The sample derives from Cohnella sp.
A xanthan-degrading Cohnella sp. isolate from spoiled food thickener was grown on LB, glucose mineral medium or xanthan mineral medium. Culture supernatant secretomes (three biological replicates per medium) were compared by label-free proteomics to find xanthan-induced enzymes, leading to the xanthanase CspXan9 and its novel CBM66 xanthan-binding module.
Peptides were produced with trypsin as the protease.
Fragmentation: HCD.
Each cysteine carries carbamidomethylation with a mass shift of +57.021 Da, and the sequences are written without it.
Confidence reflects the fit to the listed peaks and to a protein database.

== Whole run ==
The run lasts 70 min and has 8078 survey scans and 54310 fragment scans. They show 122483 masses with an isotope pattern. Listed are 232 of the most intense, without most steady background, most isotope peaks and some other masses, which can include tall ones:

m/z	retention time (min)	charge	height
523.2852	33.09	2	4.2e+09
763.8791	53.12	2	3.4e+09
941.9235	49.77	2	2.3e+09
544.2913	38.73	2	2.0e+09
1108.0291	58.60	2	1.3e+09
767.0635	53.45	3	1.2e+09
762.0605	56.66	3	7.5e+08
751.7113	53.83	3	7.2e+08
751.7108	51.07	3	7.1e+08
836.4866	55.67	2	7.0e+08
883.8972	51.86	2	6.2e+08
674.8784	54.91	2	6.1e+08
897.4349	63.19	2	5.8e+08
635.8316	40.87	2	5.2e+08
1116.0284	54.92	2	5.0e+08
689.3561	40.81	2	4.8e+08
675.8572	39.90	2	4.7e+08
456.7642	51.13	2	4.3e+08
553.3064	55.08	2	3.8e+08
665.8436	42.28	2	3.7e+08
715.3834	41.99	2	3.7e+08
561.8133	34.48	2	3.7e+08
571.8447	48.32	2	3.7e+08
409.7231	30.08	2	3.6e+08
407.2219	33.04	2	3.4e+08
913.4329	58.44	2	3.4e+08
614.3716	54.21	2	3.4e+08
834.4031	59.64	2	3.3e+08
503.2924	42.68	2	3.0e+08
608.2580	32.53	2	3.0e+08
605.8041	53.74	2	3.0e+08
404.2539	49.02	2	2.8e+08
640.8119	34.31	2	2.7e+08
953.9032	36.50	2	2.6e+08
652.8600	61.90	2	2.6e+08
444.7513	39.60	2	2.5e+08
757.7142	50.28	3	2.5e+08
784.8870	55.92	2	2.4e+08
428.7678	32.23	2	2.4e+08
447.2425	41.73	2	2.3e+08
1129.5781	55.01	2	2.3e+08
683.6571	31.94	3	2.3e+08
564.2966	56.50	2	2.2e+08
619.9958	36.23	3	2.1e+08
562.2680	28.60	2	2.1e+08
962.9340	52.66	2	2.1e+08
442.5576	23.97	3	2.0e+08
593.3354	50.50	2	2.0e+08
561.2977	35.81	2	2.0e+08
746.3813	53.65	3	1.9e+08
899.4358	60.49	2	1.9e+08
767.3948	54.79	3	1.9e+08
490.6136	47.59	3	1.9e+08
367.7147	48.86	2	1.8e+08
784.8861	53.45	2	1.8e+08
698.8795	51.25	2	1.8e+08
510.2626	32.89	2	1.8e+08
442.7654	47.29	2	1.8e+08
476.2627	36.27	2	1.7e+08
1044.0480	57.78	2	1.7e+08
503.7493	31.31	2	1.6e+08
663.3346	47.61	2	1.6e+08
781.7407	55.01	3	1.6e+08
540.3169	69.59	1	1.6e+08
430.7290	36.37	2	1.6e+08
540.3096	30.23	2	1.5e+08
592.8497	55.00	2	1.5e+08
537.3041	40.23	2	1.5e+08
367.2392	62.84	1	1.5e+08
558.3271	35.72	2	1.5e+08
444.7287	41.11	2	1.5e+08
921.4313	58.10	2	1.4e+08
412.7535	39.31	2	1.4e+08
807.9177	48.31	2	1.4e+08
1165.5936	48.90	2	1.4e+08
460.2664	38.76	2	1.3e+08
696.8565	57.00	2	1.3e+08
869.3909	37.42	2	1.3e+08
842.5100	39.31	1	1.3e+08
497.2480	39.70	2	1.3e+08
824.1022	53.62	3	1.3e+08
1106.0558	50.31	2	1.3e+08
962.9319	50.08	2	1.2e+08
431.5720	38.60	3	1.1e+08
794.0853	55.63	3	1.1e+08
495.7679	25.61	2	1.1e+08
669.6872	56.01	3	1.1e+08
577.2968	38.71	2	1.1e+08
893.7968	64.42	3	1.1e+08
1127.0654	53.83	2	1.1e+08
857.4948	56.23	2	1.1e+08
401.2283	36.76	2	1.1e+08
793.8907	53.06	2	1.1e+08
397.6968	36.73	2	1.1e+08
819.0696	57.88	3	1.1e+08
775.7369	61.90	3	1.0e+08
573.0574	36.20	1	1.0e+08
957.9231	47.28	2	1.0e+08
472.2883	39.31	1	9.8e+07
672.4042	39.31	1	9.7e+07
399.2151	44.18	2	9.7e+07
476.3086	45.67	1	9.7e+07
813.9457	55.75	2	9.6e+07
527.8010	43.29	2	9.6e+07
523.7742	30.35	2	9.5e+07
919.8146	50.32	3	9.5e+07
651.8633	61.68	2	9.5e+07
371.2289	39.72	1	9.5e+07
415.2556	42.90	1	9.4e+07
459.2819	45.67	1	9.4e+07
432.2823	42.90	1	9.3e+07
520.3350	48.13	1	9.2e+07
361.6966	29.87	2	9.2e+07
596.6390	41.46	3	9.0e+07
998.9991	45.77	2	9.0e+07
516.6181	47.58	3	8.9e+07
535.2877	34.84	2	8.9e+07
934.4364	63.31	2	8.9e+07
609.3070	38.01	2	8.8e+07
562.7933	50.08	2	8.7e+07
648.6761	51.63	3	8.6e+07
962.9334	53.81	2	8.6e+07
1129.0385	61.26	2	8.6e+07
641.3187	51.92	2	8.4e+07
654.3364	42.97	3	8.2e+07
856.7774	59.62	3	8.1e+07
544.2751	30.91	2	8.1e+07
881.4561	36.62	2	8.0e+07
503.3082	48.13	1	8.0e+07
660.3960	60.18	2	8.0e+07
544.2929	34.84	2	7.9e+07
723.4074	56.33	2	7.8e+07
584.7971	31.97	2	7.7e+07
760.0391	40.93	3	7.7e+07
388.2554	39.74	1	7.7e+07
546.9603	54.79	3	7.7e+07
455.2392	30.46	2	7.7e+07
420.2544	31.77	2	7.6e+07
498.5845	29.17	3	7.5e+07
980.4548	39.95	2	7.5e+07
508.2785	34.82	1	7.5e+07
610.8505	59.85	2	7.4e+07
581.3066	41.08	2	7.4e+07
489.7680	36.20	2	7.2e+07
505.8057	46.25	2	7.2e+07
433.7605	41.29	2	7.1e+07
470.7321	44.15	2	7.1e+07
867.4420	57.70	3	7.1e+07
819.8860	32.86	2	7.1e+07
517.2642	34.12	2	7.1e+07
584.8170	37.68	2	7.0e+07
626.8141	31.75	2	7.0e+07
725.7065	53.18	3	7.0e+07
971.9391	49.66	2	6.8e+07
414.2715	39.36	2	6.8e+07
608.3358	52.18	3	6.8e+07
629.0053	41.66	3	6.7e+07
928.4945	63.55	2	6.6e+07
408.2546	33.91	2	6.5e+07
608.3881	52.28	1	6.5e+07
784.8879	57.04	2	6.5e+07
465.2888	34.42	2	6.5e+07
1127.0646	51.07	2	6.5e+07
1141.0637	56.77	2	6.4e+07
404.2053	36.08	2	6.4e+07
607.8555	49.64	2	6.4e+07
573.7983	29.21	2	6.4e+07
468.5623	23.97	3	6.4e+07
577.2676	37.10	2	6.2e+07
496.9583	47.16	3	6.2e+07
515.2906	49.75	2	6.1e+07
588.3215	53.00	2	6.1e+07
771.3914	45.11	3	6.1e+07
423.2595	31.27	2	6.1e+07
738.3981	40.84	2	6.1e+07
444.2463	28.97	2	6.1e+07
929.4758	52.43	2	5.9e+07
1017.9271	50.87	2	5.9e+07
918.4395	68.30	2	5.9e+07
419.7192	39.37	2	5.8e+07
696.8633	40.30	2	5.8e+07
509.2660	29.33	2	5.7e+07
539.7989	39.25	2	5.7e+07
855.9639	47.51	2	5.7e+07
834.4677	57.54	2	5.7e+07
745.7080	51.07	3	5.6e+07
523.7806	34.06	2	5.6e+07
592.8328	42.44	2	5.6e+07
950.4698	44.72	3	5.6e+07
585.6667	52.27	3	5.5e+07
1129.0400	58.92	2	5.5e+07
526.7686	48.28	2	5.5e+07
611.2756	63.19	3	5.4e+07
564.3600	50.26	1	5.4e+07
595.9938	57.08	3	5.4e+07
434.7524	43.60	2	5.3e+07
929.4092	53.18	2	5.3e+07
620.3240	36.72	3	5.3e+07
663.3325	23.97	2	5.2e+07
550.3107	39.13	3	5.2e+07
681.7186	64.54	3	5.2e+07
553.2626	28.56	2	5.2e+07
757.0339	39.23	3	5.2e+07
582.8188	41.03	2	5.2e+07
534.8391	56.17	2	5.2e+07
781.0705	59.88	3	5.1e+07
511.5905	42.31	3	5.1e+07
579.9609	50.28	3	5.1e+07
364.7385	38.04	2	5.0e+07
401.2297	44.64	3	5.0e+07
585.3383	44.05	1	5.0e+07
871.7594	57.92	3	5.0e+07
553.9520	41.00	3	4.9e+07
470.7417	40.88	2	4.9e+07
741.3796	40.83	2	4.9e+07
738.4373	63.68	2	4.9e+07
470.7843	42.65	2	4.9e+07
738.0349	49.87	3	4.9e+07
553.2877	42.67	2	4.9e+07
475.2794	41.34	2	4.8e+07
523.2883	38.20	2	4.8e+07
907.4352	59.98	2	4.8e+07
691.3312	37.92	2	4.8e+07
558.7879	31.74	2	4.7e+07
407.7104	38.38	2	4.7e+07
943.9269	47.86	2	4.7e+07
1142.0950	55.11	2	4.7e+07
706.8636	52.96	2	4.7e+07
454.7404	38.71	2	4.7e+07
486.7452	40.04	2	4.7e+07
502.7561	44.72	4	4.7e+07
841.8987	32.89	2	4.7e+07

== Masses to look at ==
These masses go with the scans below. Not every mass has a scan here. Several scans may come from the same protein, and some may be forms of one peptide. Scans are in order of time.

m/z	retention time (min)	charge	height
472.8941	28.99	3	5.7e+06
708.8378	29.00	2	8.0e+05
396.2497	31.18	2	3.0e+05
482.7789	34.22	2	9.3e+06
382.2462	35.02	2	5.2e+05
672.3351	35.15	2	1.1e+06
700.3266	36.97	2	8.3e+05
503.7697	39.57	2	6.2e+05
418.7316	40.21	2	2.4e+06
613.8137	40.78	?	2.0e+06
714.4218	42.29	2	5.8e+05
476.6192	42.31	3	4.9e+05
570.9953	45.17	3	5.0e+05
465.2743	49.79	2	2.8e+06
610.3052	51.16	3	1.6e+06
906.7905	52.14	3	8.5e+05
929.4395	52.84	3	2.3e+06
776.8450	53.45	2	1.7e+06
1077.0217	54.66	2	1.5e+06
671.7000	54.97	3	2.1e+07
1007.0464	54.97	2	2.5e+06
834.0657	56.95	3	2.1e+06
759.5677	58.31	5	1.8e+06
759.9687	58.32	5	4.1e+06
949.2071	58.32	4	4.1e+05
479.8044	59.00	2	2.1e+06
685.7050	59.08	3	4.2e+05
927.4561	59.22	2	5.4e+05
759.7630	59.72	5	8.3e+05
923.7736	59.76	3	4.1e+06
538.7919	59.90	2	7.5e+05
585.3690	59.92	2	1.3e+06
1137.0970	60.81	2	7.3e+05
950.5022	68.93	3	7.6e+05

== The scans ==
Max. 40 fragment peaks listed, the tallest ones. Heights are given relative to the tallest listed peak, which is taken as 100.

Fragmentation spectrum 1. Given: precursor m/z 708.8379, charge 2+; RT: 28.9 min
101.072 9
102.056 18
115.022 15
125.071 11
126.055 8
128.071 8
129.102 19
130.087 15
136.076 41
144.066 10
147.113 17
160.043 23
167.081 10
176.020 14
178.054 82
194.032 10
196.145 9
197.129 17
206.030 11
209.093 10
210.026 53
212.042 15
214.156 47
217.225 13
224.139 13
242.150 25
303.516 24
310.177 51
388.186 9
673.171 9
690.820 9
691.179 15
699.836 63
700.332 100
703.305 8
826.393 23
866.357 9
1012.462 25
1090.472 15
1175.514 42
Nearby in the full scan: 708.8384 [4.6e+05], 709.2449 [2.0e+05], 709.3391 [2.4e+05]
Call: QLYGESEGKDYK (0.90)
Annotation: 147.113 (y1 +K); 310.177 (y2 +Y); 826.393 (y7); 1012.462 (y9 +GE); 1175.514 (y10 +Y); 242.150 (b2 +QL); 129.102 (y1-H2O); 130.087 (y1-NH3); 224.139 (b2-H2O); 388.186 (b3-NH3); 1090.472 (b10-NH3); 101.072 (a1); 214.156 (a2); 699.836 (p-H2O²⁺); 700.332 (p-NH3²⁺); 102.056 (imm(E)); 136.076 (imm(Y))

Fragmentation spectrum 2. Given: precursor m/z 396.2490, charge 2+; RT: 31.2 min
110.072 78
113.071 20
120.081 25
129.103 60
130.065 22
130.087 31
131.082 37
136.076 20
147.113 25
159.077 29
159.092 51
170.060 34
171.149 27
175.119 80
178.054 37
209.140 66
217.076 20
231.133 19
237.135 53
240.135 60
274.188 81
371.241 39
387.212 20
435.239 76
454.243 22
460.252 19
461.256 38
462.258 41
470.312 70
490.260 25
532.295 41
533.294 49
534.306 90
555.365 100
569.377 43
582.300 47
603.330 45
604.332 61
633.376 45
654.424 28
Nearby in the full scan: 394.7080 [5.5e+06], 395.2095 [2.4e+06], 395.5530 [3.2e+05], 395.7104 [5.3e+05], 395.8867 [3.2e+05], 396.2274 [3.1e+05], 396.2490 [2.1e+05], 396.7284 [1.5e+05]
Call: HVLPAVR (0.50)
Annotation: 175.119 (y1 +R); 274.188 (y2 +V); 555.365 (y5 +LPA); 654.424 (y6 +V); 237.135 (b2 +HV); 209.140 (a2); 110.072 (imm(H))

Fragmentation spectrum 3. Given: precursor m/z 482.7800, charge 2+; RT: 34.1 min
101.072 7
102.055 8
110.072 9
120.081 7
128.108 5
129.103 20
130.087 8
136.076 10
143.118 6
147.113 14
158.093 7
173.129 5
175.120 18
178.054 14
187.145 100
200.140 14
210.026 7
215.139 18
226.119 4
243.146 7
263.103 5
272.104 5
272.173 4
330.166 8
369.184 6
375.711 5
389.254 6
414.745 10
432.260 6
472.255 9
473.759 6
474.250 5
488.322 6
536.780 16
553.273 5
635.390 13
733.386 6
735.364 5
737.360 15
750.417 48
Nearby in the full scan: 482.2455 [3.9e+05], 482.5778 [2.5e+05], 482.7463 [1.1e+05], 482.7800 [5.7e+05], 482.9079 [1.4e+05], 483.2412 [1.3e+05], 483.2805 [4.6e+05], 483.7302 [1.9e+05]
Call: TLDFVNKK (0.99)
Annotation: 147.113 (y1 +K); 389.254 (y3 +NK); 488.322 (y4 +V); 635.390 (y5 +F); 750.417 (y6 +D); 375.711 (y6²⁺); 432.260 (y7²⁺ +L); 215.139 (b2 +TL); 330.166 (b3 +D); 129.103 (y1-H2O); 130.087 (y1-NH3); 733.386 (y6-NH3); 187.145 (a2); 243.146 (internal NK); 263.103 (internal DF); 120.081 (imm(F))

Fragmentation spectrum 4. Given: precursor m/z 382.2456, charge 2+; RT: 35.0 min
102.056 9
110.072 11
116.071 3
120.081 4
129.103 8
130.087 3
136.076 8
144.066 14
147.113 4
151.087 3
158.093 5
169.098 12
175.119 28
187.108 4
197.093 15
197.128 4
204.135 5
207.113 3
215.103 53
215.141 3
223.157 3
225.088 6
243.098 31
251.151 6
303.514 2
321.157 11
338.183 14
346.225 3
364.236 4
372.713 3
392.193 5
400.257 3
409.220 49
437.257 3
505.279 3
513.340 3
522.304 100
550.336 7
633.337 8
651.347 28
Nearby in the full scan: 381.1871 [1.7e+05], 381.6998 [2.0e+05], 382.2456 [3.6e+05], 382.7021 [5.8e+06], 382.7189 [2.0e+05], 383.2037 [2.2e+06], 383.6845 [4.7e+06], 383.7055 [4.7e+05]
Call: HLLPVGK (0.55)
Annotation: 147.113 (y1 +K); 204.135 (y2 +G); 400.257 (y4 +PV); 513.340 (y5 +L); 251.151 (b2 +HL); 364.236 (b3 +L); 129.103 (y1-H2O); 130.087 (y1-NH3); 187.108 (y2-NH3); 346.225 (b3-H2O); 223.157 (a2); 110.072 (imm(H))

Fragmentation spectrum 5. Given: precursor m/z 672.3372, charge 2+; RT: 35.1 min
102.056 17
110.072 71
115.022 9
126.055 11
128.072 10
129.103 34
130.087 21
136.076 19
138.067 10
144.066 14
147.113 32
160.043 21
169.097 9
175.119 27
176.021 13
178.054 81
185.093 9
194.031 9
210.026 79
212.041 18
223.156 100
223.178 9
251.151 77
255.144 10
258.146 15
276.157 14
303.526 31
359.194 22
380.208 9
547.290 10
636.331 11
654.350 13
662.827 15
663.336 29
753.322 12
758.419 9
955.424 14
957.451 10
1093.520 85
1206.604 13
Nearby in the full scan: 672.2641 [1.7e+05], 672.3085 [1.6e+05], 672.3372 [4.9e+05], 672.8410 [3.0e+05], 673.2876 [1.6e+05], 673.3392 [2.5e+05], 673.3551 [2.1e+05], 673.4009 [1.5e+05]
Call: HIFENEANIEK (0.99)
Annotation: 147.113 (y1 +K); 276.157 (y2 +E); 1093.520 (y9); 1206.604 (y10 +I); 251.151 (b2 +HI); 955.424 (b8); 129.103 (y1-H2O); 130.087 (y1-NH3); 258.146 (y2-H2O); 380.208 (b3-H2O); 753.322 (b6-NH3); 223.156 (a2); 663.336 (p-H2O²⁺); 102.056 (imm(E)); 110.072 (imm(H))

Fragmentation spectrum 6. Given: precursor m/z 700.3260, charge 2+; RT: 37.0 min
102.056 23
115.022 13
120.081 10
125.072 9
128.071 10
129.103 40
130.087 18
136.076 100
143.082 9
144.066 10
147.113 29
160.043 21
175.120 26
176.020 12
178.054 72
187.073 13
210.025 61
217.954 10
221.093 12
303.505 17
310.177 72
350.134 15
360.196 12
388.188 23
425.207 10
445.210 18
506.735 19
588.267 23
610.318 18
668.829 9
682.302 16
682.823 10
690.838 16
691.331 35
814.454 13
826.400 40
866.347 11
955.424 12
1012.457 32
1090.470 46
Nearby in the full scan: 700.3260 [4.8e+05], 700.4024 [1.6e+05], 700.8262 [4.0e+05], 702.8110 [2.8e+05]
Compared with scan 1, the neutral mass is about 17.02 Da lighter. Shared peaks include scan 1's y1, y2, y7 and y9.
Call: (pyro)-QLYGESEGKDYK (0.99)
Annotation: 147.113 (y1 +K); 310.177 (y2 +Y); 425.207 (y3 +D); 610.318 (y5 +GK); 826.400 (y7 +SE); 1012.457 (y9 +GE); 506.735 (y9²⁺); 588.267 (y10²⁺ +Y); 388.188 (b3 +(pyro)-QLY); 445.210 (b4 +G); 1090.470 (b10); 129.103 (y1-H2O); 130.087 (y1-NH3); 360.196 (a3); 187.073 (internal GE); 221.093 (internal YG); 350.134 (internal YGE); 102.056 (imm(E)); 136.076 (imm(Y))

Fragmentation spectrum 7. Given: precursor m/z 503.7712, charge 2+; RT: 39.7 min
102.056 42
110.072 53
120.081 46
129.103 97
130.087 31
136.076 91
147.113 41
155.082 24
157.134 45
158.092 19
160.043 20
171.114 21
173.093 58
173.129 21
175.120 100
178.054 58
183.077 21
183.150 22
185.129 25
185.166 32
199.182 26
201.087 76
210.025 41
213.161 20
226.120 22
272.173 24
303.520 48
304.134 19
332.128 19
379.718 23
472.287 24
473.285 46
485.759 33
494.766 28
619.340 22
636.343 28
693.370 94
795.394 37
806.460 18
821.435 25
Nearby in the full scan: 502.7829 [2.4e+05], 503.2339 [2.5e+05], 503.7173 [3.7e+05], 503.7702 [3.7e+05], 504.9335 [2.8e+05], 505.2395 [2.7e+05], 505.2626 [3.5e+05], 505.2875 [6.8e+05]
Call: EAIGYALNR (0.99)
Annotation: 175.120 (y1 +R); 473.285 (y4 +ALN); 636.343 (y5 +Y); 693.370 (y6 +G); 806.460 (y7 +I); 201.087 (b2 +EA); 158.092 (y1-NH3); 183.077 (b2-H2O); 102.056 (a1); 173.093 (a2); 494.766 (p-H2O²⁺); 157.134 (internal AI-CO); 171.114 (internal IG); 185.129 (internal AI); 136.076 (imm(Y))

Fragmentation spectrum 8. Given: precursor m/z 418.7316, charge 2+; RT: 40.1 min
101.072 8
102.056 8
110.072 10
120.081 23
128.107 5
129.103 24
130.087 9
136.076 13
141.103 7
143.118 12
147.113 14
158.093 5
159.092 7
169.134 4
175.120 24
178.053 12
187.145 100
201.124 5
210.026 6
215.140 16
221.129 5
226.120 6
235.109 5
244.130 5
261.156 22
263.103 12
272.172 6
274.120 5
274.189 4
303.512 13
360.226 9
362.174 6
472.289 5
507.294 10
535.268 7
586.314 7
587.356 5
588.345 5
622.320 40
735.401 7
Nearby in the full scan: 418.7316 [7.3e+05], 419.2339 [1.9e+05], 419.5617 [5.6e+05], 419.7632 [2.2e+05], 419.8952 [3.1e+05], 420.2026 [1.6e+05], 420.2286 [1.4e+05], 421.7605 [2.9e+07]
Relative to scan 3, this peptide measures about 128.10 Da lighter. Recurring here: that scan's b2 and y1. Shifted by that mass: that scan's y3 to 261.156 (y2 here), y4 to 360.226 (y3 here), y5 to 507.294 (y4 here), y6 to 622.320 (y5 here).
Call: TLDFVNK (0.99)
Annotation: 147.113 (y1 +K); 261.156 (y2 +N); 360.226 (y3 +V); 507.294 (y4 +F); 622.320 (y5 +D); 735.401 (y6 +L); 215.140 (b2 +TL); 129.103 (y1-H2O); 130.087 (y1-NH3); 244.130 (y2-NH3); 187.145 (a2); 235.109 (internal DF-CO); 263.103 (internal DF); 362.174 (internal DFV); 120.081 (imm(F))

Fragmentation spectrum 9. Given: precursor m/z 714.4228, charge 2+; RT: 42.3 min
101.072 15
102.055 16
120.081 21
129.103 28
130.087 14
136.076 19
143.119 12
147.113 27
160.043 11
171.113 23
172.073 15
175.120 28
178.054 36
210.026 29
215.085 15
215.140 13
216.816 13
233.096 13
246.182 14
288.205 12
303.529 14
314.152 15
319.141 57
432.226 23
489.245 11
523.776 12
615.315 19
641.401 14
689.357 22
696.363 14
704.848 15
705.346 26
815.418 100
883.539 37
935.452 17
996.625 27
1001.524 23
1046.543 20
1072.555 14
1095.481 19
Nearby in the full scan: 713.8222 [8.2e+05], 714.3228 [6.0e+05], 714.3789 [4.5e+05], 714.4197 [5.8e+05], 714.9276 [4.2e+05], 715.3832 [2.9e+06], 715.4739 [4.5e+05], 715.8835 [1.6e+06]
Call: GNFIIGGKPVQAVK (0.99)
Annotation: 147.113 (y1 +K); 246.182 (y2 +V); 641.401 (y6); 883.539 (y9 +GGK); 996.625 (y10 +I); 172.073 (b2 +GN); 319.141 (b3 +F); 432.226 (b4 +I); 129.103 (y1-H2O); 130.087 (y1-NH3); 101.072 (imm(Q)); 120.081 (imm(F))

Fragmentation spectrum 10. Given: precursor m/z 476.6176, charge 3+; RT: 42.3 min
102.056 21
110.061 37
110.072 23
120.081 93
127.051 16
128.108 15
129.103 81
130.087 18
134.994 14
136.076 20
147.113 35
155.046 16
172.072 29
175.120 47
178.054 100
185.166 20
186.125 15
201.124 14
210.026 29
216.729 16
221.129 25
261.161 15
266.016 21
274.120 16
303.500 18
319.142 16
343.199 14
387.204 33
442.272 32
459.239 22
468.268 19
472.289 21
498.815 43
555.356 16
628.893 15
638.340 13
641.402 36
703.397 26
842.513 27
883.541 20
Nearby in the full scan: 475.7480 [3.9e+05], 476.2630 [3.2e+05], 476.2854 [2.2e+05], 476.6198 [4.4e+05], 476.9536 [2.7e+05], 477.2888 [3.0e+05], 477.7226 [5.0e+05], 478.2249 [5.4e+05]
Same neutral mass as scan 9, at another charge and at about the same time. The peaks in common include that scan's b2, b3, y1, y6 and y9.
Call: GNFIIGGKPVQAVK (0.90)
Annotation: 147.113 (y1 +K); 641.402 (y6); 883.541 (y9 +GGK); 442.272 (y9²⁺); 498.815 (y10²⁺ +I); 555.356 (y11²⁺ +I); 628.893 (y12²⁺ +F); 172.072 (b2 +GN); 319.142 (b3 +F); 129.103 (y1-H2O); 130.087 (y1-NH3); 155.046 (b2-NH3); 120.081 (imm(F))

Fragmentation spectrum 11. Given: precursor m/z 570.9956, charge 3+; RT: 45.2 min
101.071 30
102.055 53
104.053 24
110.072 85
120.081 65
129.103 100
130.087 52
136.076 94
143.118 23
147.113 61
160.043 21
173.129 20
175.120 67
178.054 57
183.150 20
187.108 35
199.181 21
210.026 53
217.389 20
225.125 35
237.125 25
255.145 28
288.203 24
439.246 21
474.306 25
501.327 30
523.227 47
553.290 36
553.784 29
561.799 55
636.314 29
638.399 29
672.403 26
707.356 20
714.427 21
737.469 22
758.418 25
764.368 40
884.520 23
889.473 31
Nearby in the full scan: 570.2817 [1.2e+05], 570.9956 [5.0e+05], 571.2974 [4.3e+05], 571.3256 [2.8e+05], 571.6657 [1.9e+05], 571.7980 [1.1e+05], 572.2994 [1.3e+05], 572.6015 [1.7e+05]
Call: HEQQLAGPIVHIQIK (0.99)
Annotation: 147.113 (y1 +K); 638.399 (y5); 737.469 (y6 +V); 474.306 (y8²⁺ +PI); 523.227 (b4); 636.314 (b5 +L); 707.356 (b6 +A); 764.368 (b7 +G); 129.103 (y1-H2O); 130.087 (y1-NH3); 714.427 (y13-NH3²⁺); 101.071 (imm(Q)); 102.055 (imm(E)); 110.072 (imm(H))

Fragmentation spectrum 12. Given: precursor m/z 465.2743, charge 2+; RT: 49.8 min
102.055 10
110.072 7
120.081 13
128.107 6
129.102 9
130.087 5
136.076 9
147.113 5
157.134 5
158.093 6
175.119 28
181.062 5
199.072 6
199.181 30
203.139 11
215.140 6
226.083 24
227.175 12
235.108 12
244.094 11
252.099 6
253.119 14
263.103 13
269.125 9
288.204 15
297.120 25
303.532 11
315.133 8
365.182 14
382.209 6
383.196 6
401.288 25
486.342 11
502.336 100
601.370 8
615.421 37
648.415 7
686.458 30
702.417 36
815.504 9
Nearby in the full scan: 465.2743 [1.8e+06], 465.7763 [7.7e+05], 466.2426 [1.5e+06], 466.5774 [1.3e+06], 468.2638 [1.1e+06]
Call: ENALTLLR (0.98)
Annotation: 175.119 (y1 +R); 288.204 (y2 +L); 401.288 (y3 +L); 502.336 (y4 +T); 615.421 (y5 +L); 686.458 (y6 +A); 244.094 (b2 +EN); 315.133 (b3 +A); 158.093 (y1-NH3); 226.083 (b2-H2O); 297.120 (b3-H2O); 102.055 (a1); 199.181 (internal LL-CO); 215.140 (internal LT); 227.175 (internal LL)

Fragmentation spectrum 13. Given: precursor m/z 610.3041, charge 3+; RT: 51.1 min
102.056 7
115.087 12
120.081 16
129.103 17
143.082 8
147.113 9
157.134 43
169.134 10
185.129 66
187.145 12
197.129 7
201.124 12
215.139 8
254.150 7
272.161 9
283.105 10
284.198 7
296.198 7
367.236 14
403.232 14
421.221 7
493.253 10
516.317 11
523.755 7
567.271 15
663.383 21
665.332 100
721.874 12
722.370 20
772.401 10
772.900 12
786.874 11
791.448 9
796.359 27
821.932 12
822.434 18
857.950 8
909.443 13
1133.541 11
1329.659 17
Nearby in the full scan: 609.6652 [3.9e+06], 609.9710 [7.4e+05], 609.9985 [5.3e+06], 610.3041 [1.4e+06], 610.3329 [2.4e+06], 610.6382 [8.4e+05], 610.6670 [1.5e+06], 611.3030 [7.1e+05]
Call: AAIEM(ox)LSHSFYNTLSK picked at isotope +1 (0.45)
Annotation: 147.113 (y1 +K); 786.874 (y13²⁺); 143.082 (b2 +AA); 129.103 (y1-H2O); 115.087 (a2); 102.056 (imm(E)); 120.081 (imm(F))

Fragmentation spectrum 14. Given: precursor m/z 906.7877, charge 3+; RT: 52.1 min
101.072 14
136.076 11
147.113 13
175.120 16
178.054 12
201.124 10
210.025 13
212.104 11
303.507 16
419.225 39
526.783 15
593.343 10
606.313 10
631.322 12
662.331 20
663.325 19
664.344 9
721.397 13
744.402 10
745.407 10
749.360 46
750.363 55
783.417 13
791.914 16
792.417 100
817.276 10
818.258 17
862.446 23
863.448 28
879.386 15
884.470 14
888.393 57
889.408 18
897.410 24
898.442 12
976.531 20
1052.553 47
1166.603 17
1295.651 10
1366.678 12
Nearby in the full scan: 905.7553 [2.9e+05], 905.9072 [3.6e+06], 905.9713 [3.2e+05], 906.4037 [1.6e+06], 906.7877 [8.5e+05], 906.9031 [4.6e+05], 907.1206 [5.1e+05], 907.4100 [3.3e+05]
Call: GAQDAATALNNPNLAENPAYQYAAIR picked at isotope +1 (0.80)
Annotation: 175.120 (y1 +R); 593.343 (y5); 721.397 (y6 +Q); 884.470 (y7 +Y); 1052.553 (y9 +PA); 526.783 (y9²⁺); 1166.603 (y10 +N); 1295.651 (y11 +E); 1366.678 (y12 +A); 101.072 (a2); 136.076 (imm(Y))

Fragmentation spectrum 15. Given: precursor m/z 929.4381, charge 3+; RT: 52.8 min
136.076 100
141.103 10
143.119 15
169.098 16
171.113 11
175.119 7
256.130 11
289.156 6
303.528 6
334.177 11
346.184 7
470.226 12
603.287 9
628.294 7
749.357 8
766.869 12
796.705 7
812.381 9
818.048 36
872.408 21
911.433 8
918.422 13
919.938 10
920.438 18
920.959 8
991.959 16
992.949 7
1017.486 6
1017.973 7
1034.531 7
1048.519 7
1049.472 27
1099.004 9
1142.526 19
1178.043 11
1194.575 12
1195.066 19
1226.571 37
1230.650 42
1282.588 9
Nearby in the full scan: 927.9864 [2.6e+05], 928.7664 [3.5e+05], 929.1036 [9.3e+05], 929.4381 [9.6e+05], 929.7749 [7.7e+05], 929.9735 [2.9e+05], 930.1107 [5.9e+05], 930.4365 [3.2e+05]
Call: GIYPASVDFSTDLHSM(ox)GQFIQEGNR picked at isotope +1 (0.99)
Annotation: 175.119 (y1 +R); 346.184 (y3 +GN); 603.287 (y5 +QE); 1048.519 (y9); 1282.588 (y11 +SM(ox)); 766.869 (y13²⁺ +LH); 918.422 (y16²⁺ +STD); 991.959 (y17²⁺ +F); 1049.472 (y18²⁺ +D); 1099.004 (y19²⁺ +V); 1142.526 (y20²⁺ +S); 1178.043 (y21²⁺ +A); 1226.571 (y22²⁺ +P); 818.048 (y22³⁺); 171.113 (b2 +GI); 334.177 (b3 +Y); 1194.575 (y22-CH4SO²⁺); 143.119 (a2); 141.103 (internal PA-CO); 169.098 (internal PA); 256.130 (internal PAS); 470.226 (internal PASVD); 136.076 (imm(Y))

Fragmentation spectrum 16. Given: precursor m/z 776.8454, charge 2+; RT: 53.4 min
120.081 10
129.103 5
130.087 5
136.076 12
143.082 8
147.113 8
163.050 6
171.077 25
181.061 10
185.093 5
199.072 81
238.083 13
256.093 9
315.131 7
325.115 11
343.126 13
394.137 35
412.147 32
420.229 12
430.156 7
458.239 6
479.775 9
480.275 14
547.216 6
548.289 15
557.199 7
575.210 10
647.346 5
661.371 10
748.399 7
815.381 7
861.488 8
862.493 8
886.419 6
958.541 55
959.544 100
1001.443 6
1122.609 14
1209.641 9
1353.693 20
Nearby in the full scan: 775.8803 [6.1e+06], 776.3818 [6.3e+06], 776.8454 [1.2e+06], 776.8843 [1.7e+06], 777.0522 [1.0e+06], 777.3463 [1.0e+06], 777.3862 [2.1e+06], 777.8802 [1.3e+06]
Call: AEFGFDAGWNPEGR (0.90)
Annotation: 458.239 (y4); 815.381 (y7 +GWN); 886.419 (y8 +A); 1001.443 (y9 +D); 120.081 (imm(F))

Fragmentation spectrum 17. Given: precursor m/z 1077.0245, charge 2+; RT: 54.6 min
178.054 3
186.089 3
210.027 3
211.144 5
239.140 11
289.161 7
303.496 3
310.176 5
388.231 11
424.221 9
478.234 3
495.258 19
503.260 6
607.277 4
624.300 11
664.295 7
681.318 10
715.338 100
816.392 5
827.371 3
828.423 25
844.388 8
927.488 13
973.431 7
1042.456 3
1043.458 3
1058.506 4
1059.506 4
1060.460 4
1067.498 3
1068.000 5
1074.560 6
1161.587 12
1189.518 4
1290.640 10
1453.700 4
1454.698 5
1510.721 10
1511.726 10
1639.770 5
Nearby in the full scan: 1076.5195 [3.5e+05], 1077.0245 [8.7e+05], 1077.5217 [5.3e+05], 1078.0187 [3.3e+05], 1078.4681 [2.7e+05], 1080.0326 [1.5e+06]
Call: VLATEEGYESFVIPDDVGGR (0.99)
Annotation: 289.161 (y3 +GGR); 388.231 (y4 +V); 503.260 (y5 +D); 715.338 (y7 +PD); 828.423 (y8 +I); 927.488 (y9 +V); 1074.560 (y10 +F); 1161.587 (y11 +S); 1290.640 (y12 +E); 1453.700 (y13 +Y); 1510.721 (y14 +G); 1639.770 (y15 +E); 211.144 (internal IP); 1454.698 (y13 M+1); 1511.726 (y14 M+1)

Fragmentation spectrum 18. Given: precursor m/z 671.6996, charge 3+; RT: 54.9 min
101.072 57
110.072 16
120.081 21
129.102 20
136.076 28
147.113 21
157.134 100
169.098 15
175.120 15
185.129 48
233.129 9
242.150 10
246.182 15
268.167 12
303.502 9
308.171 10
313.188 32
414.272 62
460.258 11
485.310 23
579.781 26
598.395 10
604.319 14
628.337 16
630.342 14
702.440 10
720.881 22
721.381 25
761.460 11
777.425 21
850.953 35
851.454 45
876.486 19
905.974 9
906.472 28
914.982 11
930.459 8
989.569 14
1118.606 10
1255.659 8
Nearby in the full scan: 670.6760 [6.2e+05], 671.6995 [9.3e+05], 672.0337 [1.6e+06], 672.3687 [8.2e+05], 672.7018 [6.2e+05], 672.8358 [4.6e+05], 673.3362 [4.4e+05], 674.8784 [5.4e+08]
Call: ALQFIGQHEIDYLAPAVK (0.99)
Annotation: 147.113 (y1 +K); 246.182 (y2 +V); 414.272 (y4 +PA); 485.310 (y5 +A); 598.395 (y6 +L); 761.460 (y7 +Y); 876.486 (y8 +D); 989.569 (y9 +I); 1118.606 (y10 +E); 1255.659 (y11 +H); 628.337 (y11²⁺); 720.881 (y13²⁺ +GQ); 777.425 (y14²⁺ +I); 850.953 (y15²⁺ +F); 914.982 (y16²⁺ +Q); 185.129 (b2 +AL); 313.188 (b3 +Q); 460.258 (b4 +F); 129.102 (y1-H2O); 905.974 (y16-H2O²⁺); 906.472 (y16-NH3²⁺); 157.134 (a2); 169.098 (internal AP); 242.150 (internal LQ); 268.167 (internal PAV); 101.072 (imm(Q)); 110.072 (imm(H)); 120.081 (imm(F)); 136.076 (imm(Y)); 721.381 (y13²⁺ M+1); 851.454 (y15²⁺ M+1)

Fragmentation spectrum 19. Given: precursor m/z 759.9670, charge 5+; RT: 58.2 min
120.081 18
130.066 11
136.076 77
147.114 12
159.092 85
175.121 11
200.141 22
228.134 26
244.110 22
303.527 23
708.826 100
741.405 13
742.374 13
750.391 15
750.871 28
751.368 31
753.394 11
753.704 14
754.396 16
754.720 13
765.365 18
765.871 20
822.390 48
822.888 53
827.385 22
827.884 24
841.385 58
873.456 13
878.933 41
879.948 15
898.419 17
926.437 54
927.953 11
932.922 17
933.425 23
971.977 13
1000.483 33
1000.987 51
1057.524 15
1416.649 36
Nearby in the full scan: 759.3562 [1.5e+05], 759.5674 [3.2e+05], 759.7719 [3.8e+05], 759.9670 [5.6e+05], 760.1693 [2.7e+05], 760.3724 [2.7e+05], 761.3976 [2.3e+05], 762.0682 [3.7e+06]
Call: LAHEQLHNGTGTGSDYLGWINLPFDYDKEEFAR picked at isotope +2 (0.40) / LAHEQLHN(deam)GTGTGSDYLGWINLPFDYDKEEFAR picked at isotope +1 (0.40) / LAHEQLHNGTGTGSDYLGWIN(deam)LPFDYDKEEFAR picked at isotope +1 (0.05)
Either deamidation, or the instrument picked a heavier isotope.
Annotation for the first candidate: 175.121 (y1 +R); 1416.649 (y11); 708.826 (y11²⁺); 765.365 (y12²⁺ +L); 822.390 (y13²⁺ +N); 878.933 (y14²⁺ +I); 971.977 (y15²⁺ +W); 898.419 (y23³⁺); 841.385 (b16²⁺); 926.437 (b18²⁺ +LG); 200.141 (internal IN-CO); 228.134 (internal IN); 244.110 (internal GW); 120.081 (imm(F)); 136.076 (imm(Y)); 159.092 (imm(W)); 765.871 (y12²⁺ M+1); 822.888 (y13²⁺ M+1)

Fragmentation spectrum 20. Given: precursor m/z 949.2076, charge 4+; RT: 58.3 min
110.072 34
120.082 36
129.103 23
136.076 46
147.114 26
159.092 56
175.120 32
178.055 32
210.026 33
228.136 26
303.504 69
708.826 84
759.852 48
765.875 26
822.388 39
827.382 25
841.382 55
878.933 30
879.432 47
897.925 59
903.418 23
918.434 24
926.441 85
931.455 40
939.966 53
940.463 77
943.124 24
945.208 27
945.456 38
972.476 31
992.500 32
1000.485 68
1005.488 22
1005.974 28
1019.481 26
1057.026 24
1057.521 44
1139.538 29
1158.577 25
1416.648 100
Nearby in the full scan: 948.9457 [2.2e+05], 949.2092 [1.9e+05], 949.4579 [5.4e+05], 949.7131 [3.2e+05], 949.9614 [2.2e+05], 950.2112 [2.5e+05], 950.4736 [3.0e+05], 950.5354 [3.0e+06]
Call: LAHEQLHNGTGTGSDYLGWINLPFDYDKEEFAR (0.90)
Annotation: 175.120 (y1 +R); 1416.648 (y11); 708.826 (y11²⁺); 822.388 (y13²⁺ +NL); 878.933 (y14²⁺ +I); 1057.026 (y17²⁺ +LGW); 879.432 (y22³⁺); 1000.485 (b9); 1158.577 (b11 +TG); 759.852 (b15²⁺); 841.382 (b16²⁺ +Y); 897.925 (b17²⁺ +L); 926.441 (b18²⁺ +G); 1019.481 (b19²⁺ +W); 228.136 (internal IN); 110.072 (imm(H)); 120.082 (imm(F)); 136.076 (imm(Y)); 159.092 (imm(W)); 1057.521 (y17²⁺ M+1)

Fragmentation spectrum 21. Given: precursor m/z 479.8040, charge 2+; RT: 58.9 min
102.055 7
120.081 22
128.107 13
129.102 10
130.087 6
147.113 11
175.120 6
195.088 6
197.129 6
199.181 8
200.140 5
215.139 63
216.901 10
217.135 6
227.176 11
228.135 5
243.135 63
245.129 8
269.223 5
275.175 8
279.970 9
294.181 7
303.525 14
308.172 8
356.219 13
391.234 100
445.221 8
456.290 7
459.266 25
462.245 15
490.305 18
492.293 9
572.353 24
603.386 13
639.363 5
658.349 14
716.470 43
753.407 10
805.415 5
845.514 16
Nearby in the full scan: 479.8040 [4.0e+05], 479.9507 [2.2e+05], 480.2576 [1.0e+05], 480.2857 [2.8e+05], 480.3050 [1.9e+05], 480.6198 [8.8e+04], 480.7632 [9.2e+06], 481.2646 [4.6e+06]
Call: LELLVPFK (0.99)
Annotation: 147.113 (y1 +K); 294.181 (y2 +F); 391.234 (y3 +P); 490.305 (y4 +V); 603.386 (y5 +L); 716.470 (y6 +L); 845.514 (y7 +E); 243.135 (b2 +LE); 356.219 (b3 +L); 129.102 (y1-H2O); 130.087 (y1-NH3); 215.139 (a2); 197.129 (internal VP); 199.181 (internal LL-CO); 217.135 (internal PF-CO); 227.176 (internal LL); 245.129 (internal PF); 102.055 (imm(E)); 120.081 (imm(F))

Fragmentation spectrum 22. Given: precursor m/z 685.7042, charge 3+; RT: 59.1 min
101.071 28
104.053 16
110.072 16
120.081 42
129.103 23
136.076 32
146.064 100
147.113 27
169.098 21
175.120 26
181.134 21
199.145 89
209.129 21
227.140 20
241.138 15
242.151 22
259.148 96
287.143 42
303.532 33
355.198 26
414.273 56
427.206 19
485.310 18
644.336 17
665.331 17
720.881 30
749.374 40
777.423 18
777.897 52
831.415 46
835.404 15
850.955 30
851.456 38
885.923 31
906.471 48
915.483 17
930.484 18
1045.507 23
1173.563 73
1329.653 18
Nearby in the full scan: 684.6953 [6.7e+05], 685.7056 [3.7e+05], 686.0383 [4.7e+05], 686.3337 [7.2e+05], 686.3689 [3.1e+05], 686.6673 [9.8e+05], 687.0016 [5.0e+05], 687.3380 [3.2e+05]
Call: (ac)-ALQFIGQHEIDYLAPAVK (0.35)
Annotation: 147.113 (y1 +K); 414.273 (y4 +PAV); 485.310 (y5 +A); 720.881 (y13²⁺); 777.423 (y14²⁺ +I); 850.955 (y15²⁺ +F); 227.140 (b2 +(ac)-AL); 355.198 (b3 +Q); 129.103 (y1-H2O); 906.471 (y16-NH3²⁺); 209.129 (b2-H2O); 199.145 (a2); 101.071 (imm(Q)); 110.072 (imm(H)); 120.081 (imm(F)); 136.076 (imm(Y)); 851.456 (y15²⁺ M+1)

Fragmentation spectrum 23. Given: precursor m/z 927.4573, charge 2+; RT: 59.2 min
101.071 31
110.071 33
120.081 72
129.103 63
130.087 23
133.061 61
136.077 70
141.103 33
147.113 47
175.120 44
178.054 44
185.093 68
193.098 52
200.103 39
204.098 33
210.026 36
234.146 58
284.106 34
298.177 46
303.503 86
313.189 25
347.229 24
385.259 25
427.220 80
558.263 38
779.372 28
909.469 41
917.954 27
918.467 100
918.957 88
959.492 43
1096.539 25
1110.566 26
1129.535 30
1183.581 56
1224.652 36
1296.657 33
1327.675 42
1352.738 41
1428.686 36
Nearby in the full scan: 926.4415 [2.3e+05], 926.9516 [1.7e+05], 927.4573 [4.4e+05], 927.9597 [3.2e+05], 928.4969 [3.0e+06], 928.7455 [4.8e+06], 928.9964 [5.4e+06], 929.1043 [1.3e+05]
Call: (ac)-AAIEMLSHSFYNTLSK (0.85)
Annotation: 147.113 (y1 +K); 234.146 (y2 +S); 347.229 (y3 +L); 959.492 (y8); 1096.539 (y9 +H); 1183.581 (y10 +S); 1296.657 (y11 +L); 185.093 (b2 +(ac)-AA); 298.177 (b3 +I); 427.220 (b4 +E); 558.263 (b5 +M); 1129.535 (b10); 129.103 (y1-H2O); 130.087 (y1-NH3); 918.467 (p-H2O²⁺); 918.957 (p-NH3²⁺); 110.071 (imm(H)); 120.081 (imm(F)); 136.077 (imm(Y))

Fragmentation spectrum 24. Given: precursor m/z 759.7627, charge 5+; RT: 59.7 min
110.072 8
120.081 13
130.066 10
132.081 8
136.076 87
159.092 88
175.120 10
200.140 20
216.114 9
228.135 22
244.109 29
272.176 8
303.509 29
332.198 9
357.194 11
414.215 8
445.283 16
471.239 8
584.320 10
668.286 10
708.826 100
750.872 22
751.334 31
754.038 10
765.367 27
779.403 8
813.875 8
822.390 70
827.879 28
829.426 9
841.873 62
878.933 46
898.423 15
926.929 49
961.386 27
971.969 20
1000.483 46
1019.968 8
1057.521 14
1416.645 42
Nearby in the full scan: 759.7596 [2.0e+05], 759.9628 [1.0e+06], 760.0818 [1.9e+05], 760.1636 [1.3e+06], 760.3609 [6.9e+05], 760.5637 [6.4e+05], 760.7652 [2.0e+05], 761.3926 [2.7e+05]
Against scan 20, this peptide measures about 0.98 Da heavier. Recurring here: that scan's y1, y11, y11²⁺, y13²⁺ and y14²⁺. Shifted by that mass, divided by the ion's charge: that scan's b16²⁺ to 841.873, b17²⁺ to 898.423, b18²⁺ to 926.929, b19²⁺ to 1019.968.
Call: LAHEQLHN(deam)GTGTGSDYLGWINLPFDYDKEEFAR (0.80)
Annotation: 175.120 (y1 +R); 779.403 (y6); 1416.645 (y11); 708.826 (y11²⁺); 765.367 (y12²⁺ +L); 822.390 (y13²⁺ +N); 878.933 (y14²⁺ +I); 971.969 (y15²⁺ +W); 1000.483 (y16²⁺ +G); 829.426 (b7); 841.873 (b16²⁺); 898.423 (b17²⁺ +L); 926.929 (b18²⁺ +G); 1019.968 (b19²⁺ +W); 813.875 (y13-NH3²⁺); 751.334 (b15-H2O²⁺); 200.140 (internal IN-CO); 216.114 (internal GW-CO); 228.135 (internal IN); 244.109 (internal GW); 357.194 (internal LGW); 414.215 (internal WIN); 471.239 (internal GWIN); 110.072 (imm(H)); 120.081 (imm(F)); 136.076 (imm(Y)); 159.092 (imm(W))

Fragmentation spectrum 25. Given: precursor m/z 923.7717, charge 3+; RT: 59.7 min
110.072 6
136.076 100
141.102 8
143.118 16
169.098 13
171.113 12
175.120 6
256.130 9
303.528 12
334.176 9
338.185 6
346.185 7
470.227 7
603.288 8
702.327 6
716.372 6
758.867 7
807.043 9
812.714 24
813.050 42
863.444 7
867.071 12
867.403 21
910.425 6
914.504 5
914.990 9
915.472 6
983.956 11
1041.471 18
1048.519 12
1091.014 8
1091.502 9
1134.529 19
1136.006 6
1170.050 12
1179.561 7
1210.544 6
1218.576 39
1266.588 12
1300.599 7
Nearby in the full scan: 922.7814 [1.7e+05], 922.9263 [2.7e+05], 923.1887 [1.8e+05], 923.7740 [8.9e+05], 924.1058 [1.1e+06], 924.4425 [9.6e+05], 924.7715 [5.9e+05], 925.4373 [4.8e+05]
Call: GIYPASVDFSTDLHSMGQFIQEGNR (0.99)
Annotation: 175.120 (y1 +R); 346.185 (y3 +GN); 603.288 (y5 +QE); 716.372 (y6 +I); 863.444 (y7 +F); 1048.519 (y9 +GQ); 1179.561 (y10 +M); 1266.588 (y11 +S); 702.327 (y12²⁺ +H); 758.867 (y13²⁺ +L); 910.425 (y16²⁺ +STD); 983.956 (y17²⁺ +F); 1041.471 (y18²⁺ +D); 1091.014 (y19²⁺ +V); 1134.529 (y20²⁺ +S); 1170.050 (y21²⁺ +A); 1218.576 (y22²⁺ +P); 812.714 (y22³⁺); 867.071 (y23³⁺ +Y); 171.113 (b2 +GI); 334.176 (b3 +Y); 143.118 (a2); 141.102 (internal PA-CO); 169.098 (internal PA); 256.130 (internal PAS); 338.185 (internal LHS); 470.227 (internal PASVD); 110.072 (imm(H)); 136.076 (imm(Y)); 813.050 (y22³⁺ M+1); 867.403 (y23³⁺ M+1)

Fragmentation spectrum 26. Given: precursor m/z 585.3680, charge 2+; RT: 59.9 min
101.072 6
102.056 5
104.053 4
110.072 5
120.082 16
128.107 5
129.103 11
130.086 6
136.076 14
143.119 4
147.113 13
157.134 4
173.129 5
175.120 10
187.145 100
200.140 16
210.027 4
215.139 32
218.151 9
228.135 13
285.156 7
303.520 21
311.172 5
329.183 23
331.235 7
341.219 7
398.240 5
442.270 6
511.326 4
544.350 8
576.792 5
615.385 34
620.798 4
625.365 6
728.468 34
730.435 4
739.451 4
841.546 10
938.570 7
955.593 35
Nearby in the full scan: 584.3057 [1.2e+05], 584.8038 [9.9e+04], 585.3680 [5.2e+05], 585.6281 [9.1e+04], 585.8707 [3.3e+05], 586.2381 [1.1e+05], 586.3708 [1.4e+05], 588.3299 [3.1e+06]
Call: TLNLLANVLAK (0.99)
Annotation: 147.113 (y1 +K); 218.151 (y2 +A); 331.235 (y3 +L); 544.350 (y5 +NV); 615.385 (y6 +A); 728.468 (y7 +L); 841.546 (y8 +L); 955.593 (y9 +N); 215.139 (b2 +TL); 329.183 (b3 +N); 442.270 (b4 +L); 129.103 (y1-H2O); 130.086 (y1-NH3); 200.140 (y2-H2O); 938.570 (y9-NH3); 311.172 (b3-H2O); 187.145 (a2); 228.135 (internal LN); 285.156 (internal ANV); 341.219 (internal LNL); 398.240 (internal LANV)

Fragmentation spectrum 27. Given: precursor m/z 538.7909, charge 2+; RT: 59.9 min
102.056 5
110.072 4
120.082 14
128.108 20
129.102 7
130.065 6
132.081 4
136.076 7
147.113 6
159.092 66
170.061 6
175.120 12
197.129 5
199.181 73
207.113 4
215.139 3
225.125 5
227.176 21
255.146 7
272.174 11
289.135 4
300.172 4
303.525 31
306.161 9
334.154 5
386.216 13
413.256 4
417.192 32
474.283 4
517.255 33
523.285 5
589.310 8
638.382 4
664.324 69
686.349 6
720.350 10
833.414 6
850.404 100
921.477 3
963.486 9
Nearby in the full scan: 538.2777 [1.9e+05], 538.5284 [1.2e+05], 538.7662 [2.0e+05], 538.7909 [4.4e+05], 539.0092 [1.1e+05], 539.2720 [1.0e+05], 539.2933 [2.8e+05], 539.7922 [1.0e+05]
Call: LLWFMNPR (0.99)
Annotation: 175.120 (y1 +R); 272.174 (y2 +P); 386.216 (y3 +N); 517.255 (y4 +M); 664.324 (y5 +F); 850.404 (y6 +W); 963.486 (y7 +L); 227.176 (b2 +LL); 413.256 (b3 +W); 255.146 (y2-NH3); 417.192 (y6-NH3²⁺); 199.181 (a2); 300.172 (internal LW); 306.161 (internal WF-CO); 334.154 (internal WF); 120.082 (imm(F)); 159.092 (imm(W))

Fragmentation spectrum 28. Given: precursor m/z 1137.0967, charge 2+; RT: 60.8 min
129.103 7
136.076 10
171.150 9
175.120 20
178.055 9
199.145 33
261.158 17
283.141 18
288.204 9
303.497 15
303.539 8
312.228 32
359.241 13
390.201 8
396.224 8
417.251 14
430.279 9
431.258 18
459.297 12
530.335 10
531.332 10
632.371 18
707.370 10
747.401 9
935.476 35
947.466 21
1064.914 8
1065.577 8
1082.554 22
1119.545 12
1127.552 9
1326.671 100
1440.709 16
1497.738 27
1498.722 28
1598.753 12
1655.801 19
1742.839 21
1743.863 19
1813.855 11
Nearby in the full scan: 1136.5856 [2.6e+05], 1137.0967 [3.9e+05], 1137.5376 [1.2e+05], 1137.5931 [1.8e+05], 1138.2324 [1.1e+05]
Call: VVIFASGTGNPFFSTDTTAALR picked at isotope +1 (0.99)
Annotation: 175.120 (y1 +R); 288.204 (y2 +L); 359.241 (y3 +A); 430.279 (y4 +A); 531.332 (y5 +T); 632.371 (y6 +T); 747.401 (y7 +D); 935.476 (y9 +ST); 1082.554 (y10 +F); 1326.671 (y12 +PF); 1440.709 (y13 +N); 1497.738 (y14 +G); 1655.801 (y16 +GT); 1742.839 (y17 +S); 1813.855 (y18 +A); 199.145 (b2 +VV); 312.228 (b3 +I); 459.297 (b4 +F); 530.335 (b5 +A); 171.150 (a2); 261.158 (internal IF)

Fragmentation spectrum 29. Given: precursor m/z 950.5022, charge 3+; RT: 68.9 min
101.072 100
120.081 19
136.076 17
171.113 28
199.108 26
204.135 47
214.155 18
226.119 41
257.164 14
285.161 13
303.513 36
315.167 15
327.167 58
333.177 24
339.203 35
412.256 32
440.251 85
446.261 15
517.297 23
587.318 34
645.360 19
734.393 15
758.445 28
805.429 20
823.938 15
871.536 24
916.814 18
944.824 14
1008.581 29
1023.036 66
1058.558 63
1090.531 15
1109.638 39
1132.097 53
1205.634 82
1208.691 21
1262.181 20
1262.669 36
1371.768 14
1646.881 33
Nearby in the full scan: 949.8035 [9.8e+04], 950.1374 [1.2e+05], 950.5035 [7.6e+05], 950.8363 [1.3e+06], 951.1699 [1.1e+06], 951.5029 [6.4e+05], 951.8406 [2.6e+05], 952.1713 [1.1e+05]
Call: TPQIFFAGNNISSTYVTHLLQALEGK (0.99)
Annotation: 204.135 (y2 +GK); 333.177 (y3 +E); 446.261 (y4 +L); 517.297 (y5 +A); 645.360 (y6 +Q); 758.445 (y7 +L); 871.536 (y8 +L); 1008.581 (y9 +H); 1109.638 (y10 +T); 1208.691 (y11 +V); 1371.768 (y12 +Y); 1646.881 (y15 +SST); 823.938 (y15²⁺); 1023.036 (y19²⁺); 1058.558 (y20²⁺ +A); 1132.097 (y21²⁺ +F); 1205.634 (y22²⁺ +F); 1262.181 (y23²⁺ +I); 916.814 (y25³⁺ +PQ); 199.108 (b2 +TP); 327.167 (b3 +Q); 440.251 (b4 +I); 587.318 (b5 +F); 734.393 (b6 +F); 805.429 (b7 +A); 1090.531 (b10 +GNN); 315.167 (y3-H2O); 171.113 (a2); 412.256 (a4); 944.824 (p-NH3³⁺); 226.119 (internal PQ); 339.203 (internal PQI); 101.072 (imm(Q)); 120.081 (imm(F)); 136.076 (imm(Y))

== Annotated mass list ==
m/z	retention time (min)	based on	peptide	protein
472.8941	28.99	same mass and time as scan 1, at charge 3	QLYGESEGKDYK	pgi
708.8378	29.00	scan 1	QLYGESEGKDYK	pgi
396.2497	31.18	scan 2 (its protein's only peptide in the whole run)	HVLPAVR (uncertain)	pqqC, if the peptide is right (rests on one peptide)
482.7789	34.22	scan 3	TLDFVNKK	pgi
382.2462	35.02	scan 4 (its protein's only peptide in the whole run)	HLLPVGK (uncertain)	Glucose-1-phosphate thymidylyltransferase (A0ABT6TTV9), if the peptide is right (rests on one peptide)
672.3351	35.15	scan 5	HIFENEANIEK	ABC transporter substrate-binding protein (A0ABT6TAJ9)
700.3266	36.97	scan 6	(pyro)-QLYGESEGKDYK	pgi
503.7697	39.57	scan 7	EAIGYALNR	ABC transporter substrate-binding protein (A0ABT6TAJ9)
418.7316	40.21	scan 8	TLDFVNK	pgi
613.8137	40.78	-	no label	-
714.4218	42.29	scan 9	GNFIIGGKPVQAVK	ABC transporter substrate-binding protein (A0ABT6TAJ9)
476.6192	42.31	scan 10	GNFIIGGKPVQAVK	ABC transporter substrate-binding protein (A0ABT6TAJ9)
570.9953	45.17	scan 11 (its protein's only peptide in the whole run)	HEQQLAGPIVHIQIK	minC (rests on one peptide)
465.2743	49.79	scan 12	ENALTLLR	Gfo/Idh/MocA family oxidoreductase (A0ABT6TNQ2)
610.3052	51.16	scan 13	AAIEM(ox)LSHSFYNTLSK picked at isotope +1 (only a guess)	pgi, if the peptide is right
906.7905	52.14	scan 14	GAQDAATALNNPNLAENPAYQYAAIR picked at isotope +1 (uncertain)	pgi, if the peptide is right
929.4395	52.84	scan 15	GIYPASVDFSTDLHSM(ox)GQFIQEGNR picked at isotope +1	pgi
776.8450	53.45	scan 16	AEFGFDAGWNPEGR	Gfo/Idh/MocA family oxidoreductase (A0ABT6TNQ2)
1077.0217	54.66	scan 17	VLATEEGYESFVIPDDVGGR	a variant or close relative of pgi
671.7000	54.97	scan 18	ALQFIGQHEIDYLAPAVK	pgi
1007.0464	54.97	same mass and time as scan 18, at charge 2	ALQFIGQHEIDYLAPAVK	pgi
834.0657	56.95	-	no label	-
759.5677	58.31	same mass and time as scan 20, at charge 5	LAHEQLHNGTGTGSDYLGWINLPFDYDKEEFAR	pgi
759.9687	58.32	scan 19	LAHEQLHNGTGTGSDYLGWINLPFDYDKEEFAR picked at isotope +2 (uncertain)	pgi
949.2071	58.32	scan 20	LAHEQLHNGTGTGSDYLGWINLPFDYDKEEFAR	pgi
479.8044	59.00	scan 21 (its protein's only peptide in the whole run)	LELLVPFK	DUF4163 domain-containing protein (A0ABT6TJC7) (rests on one peptide)
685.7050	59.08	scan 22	(ac)-ALQFIGQHEIDYLAPAVK (only a guess)	pgi, if the peptide is right
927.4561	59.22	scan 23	(ac)-AAIEMLSHSFYNTLSK	pgi
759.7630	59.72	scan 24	LAHEQLHN(deam)GTGTGSDYLGWINLPFDYDKEEFAR (uncertain)	pgi, if the peptide is right
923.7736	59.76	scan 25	GIYPASVDFSTDLHSMGQFIQEGNR	pgi
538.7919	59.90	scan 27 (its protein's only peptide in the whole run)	LLWFMNPR	ypeB (rests on one peptide)
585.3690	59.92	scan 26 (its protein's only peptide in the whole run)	TLNLLANVLAK	dat (rests on one peptide)
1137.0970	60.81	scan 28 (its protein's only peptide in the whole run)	VVIFASGTGNPFFSTDTTAALR picked at isotope +1	pyrH (rests on one peptide)
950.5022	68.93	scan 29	TPQIFFAGNNISSTYVTHLLQALEGK	pgi

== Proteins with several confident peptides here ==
- Scans 1, 3, 6, 8, 15, 17, 18, 19, 20, 23, 25 and 29: 9 peptides of Glucose-6-phosphate isomerase (pgi, A0ABT6TK46, Cohnella hashimotonis) or of its close relatives. Scans 13, 14, 22 and 24 may belong here too.
- Scans 5, 7, 9 and 10: 3 peptides of ABC transporter substrate-binding protein (KB449_02780, A0ABT6TAJ9, Cohnella hashimotonis). These scans cover residues 161-174, 204-214 and 326-334 of its 549 residues.
- Scans 12 and 16: 2 peptides of Gfo/Idh/MocA family oxidoreductase (KB449_25630, A0ABT6TNQ2, Cohnella hashimotonis). These scans cover residues 83-90 and 154-167 of its 331 residues.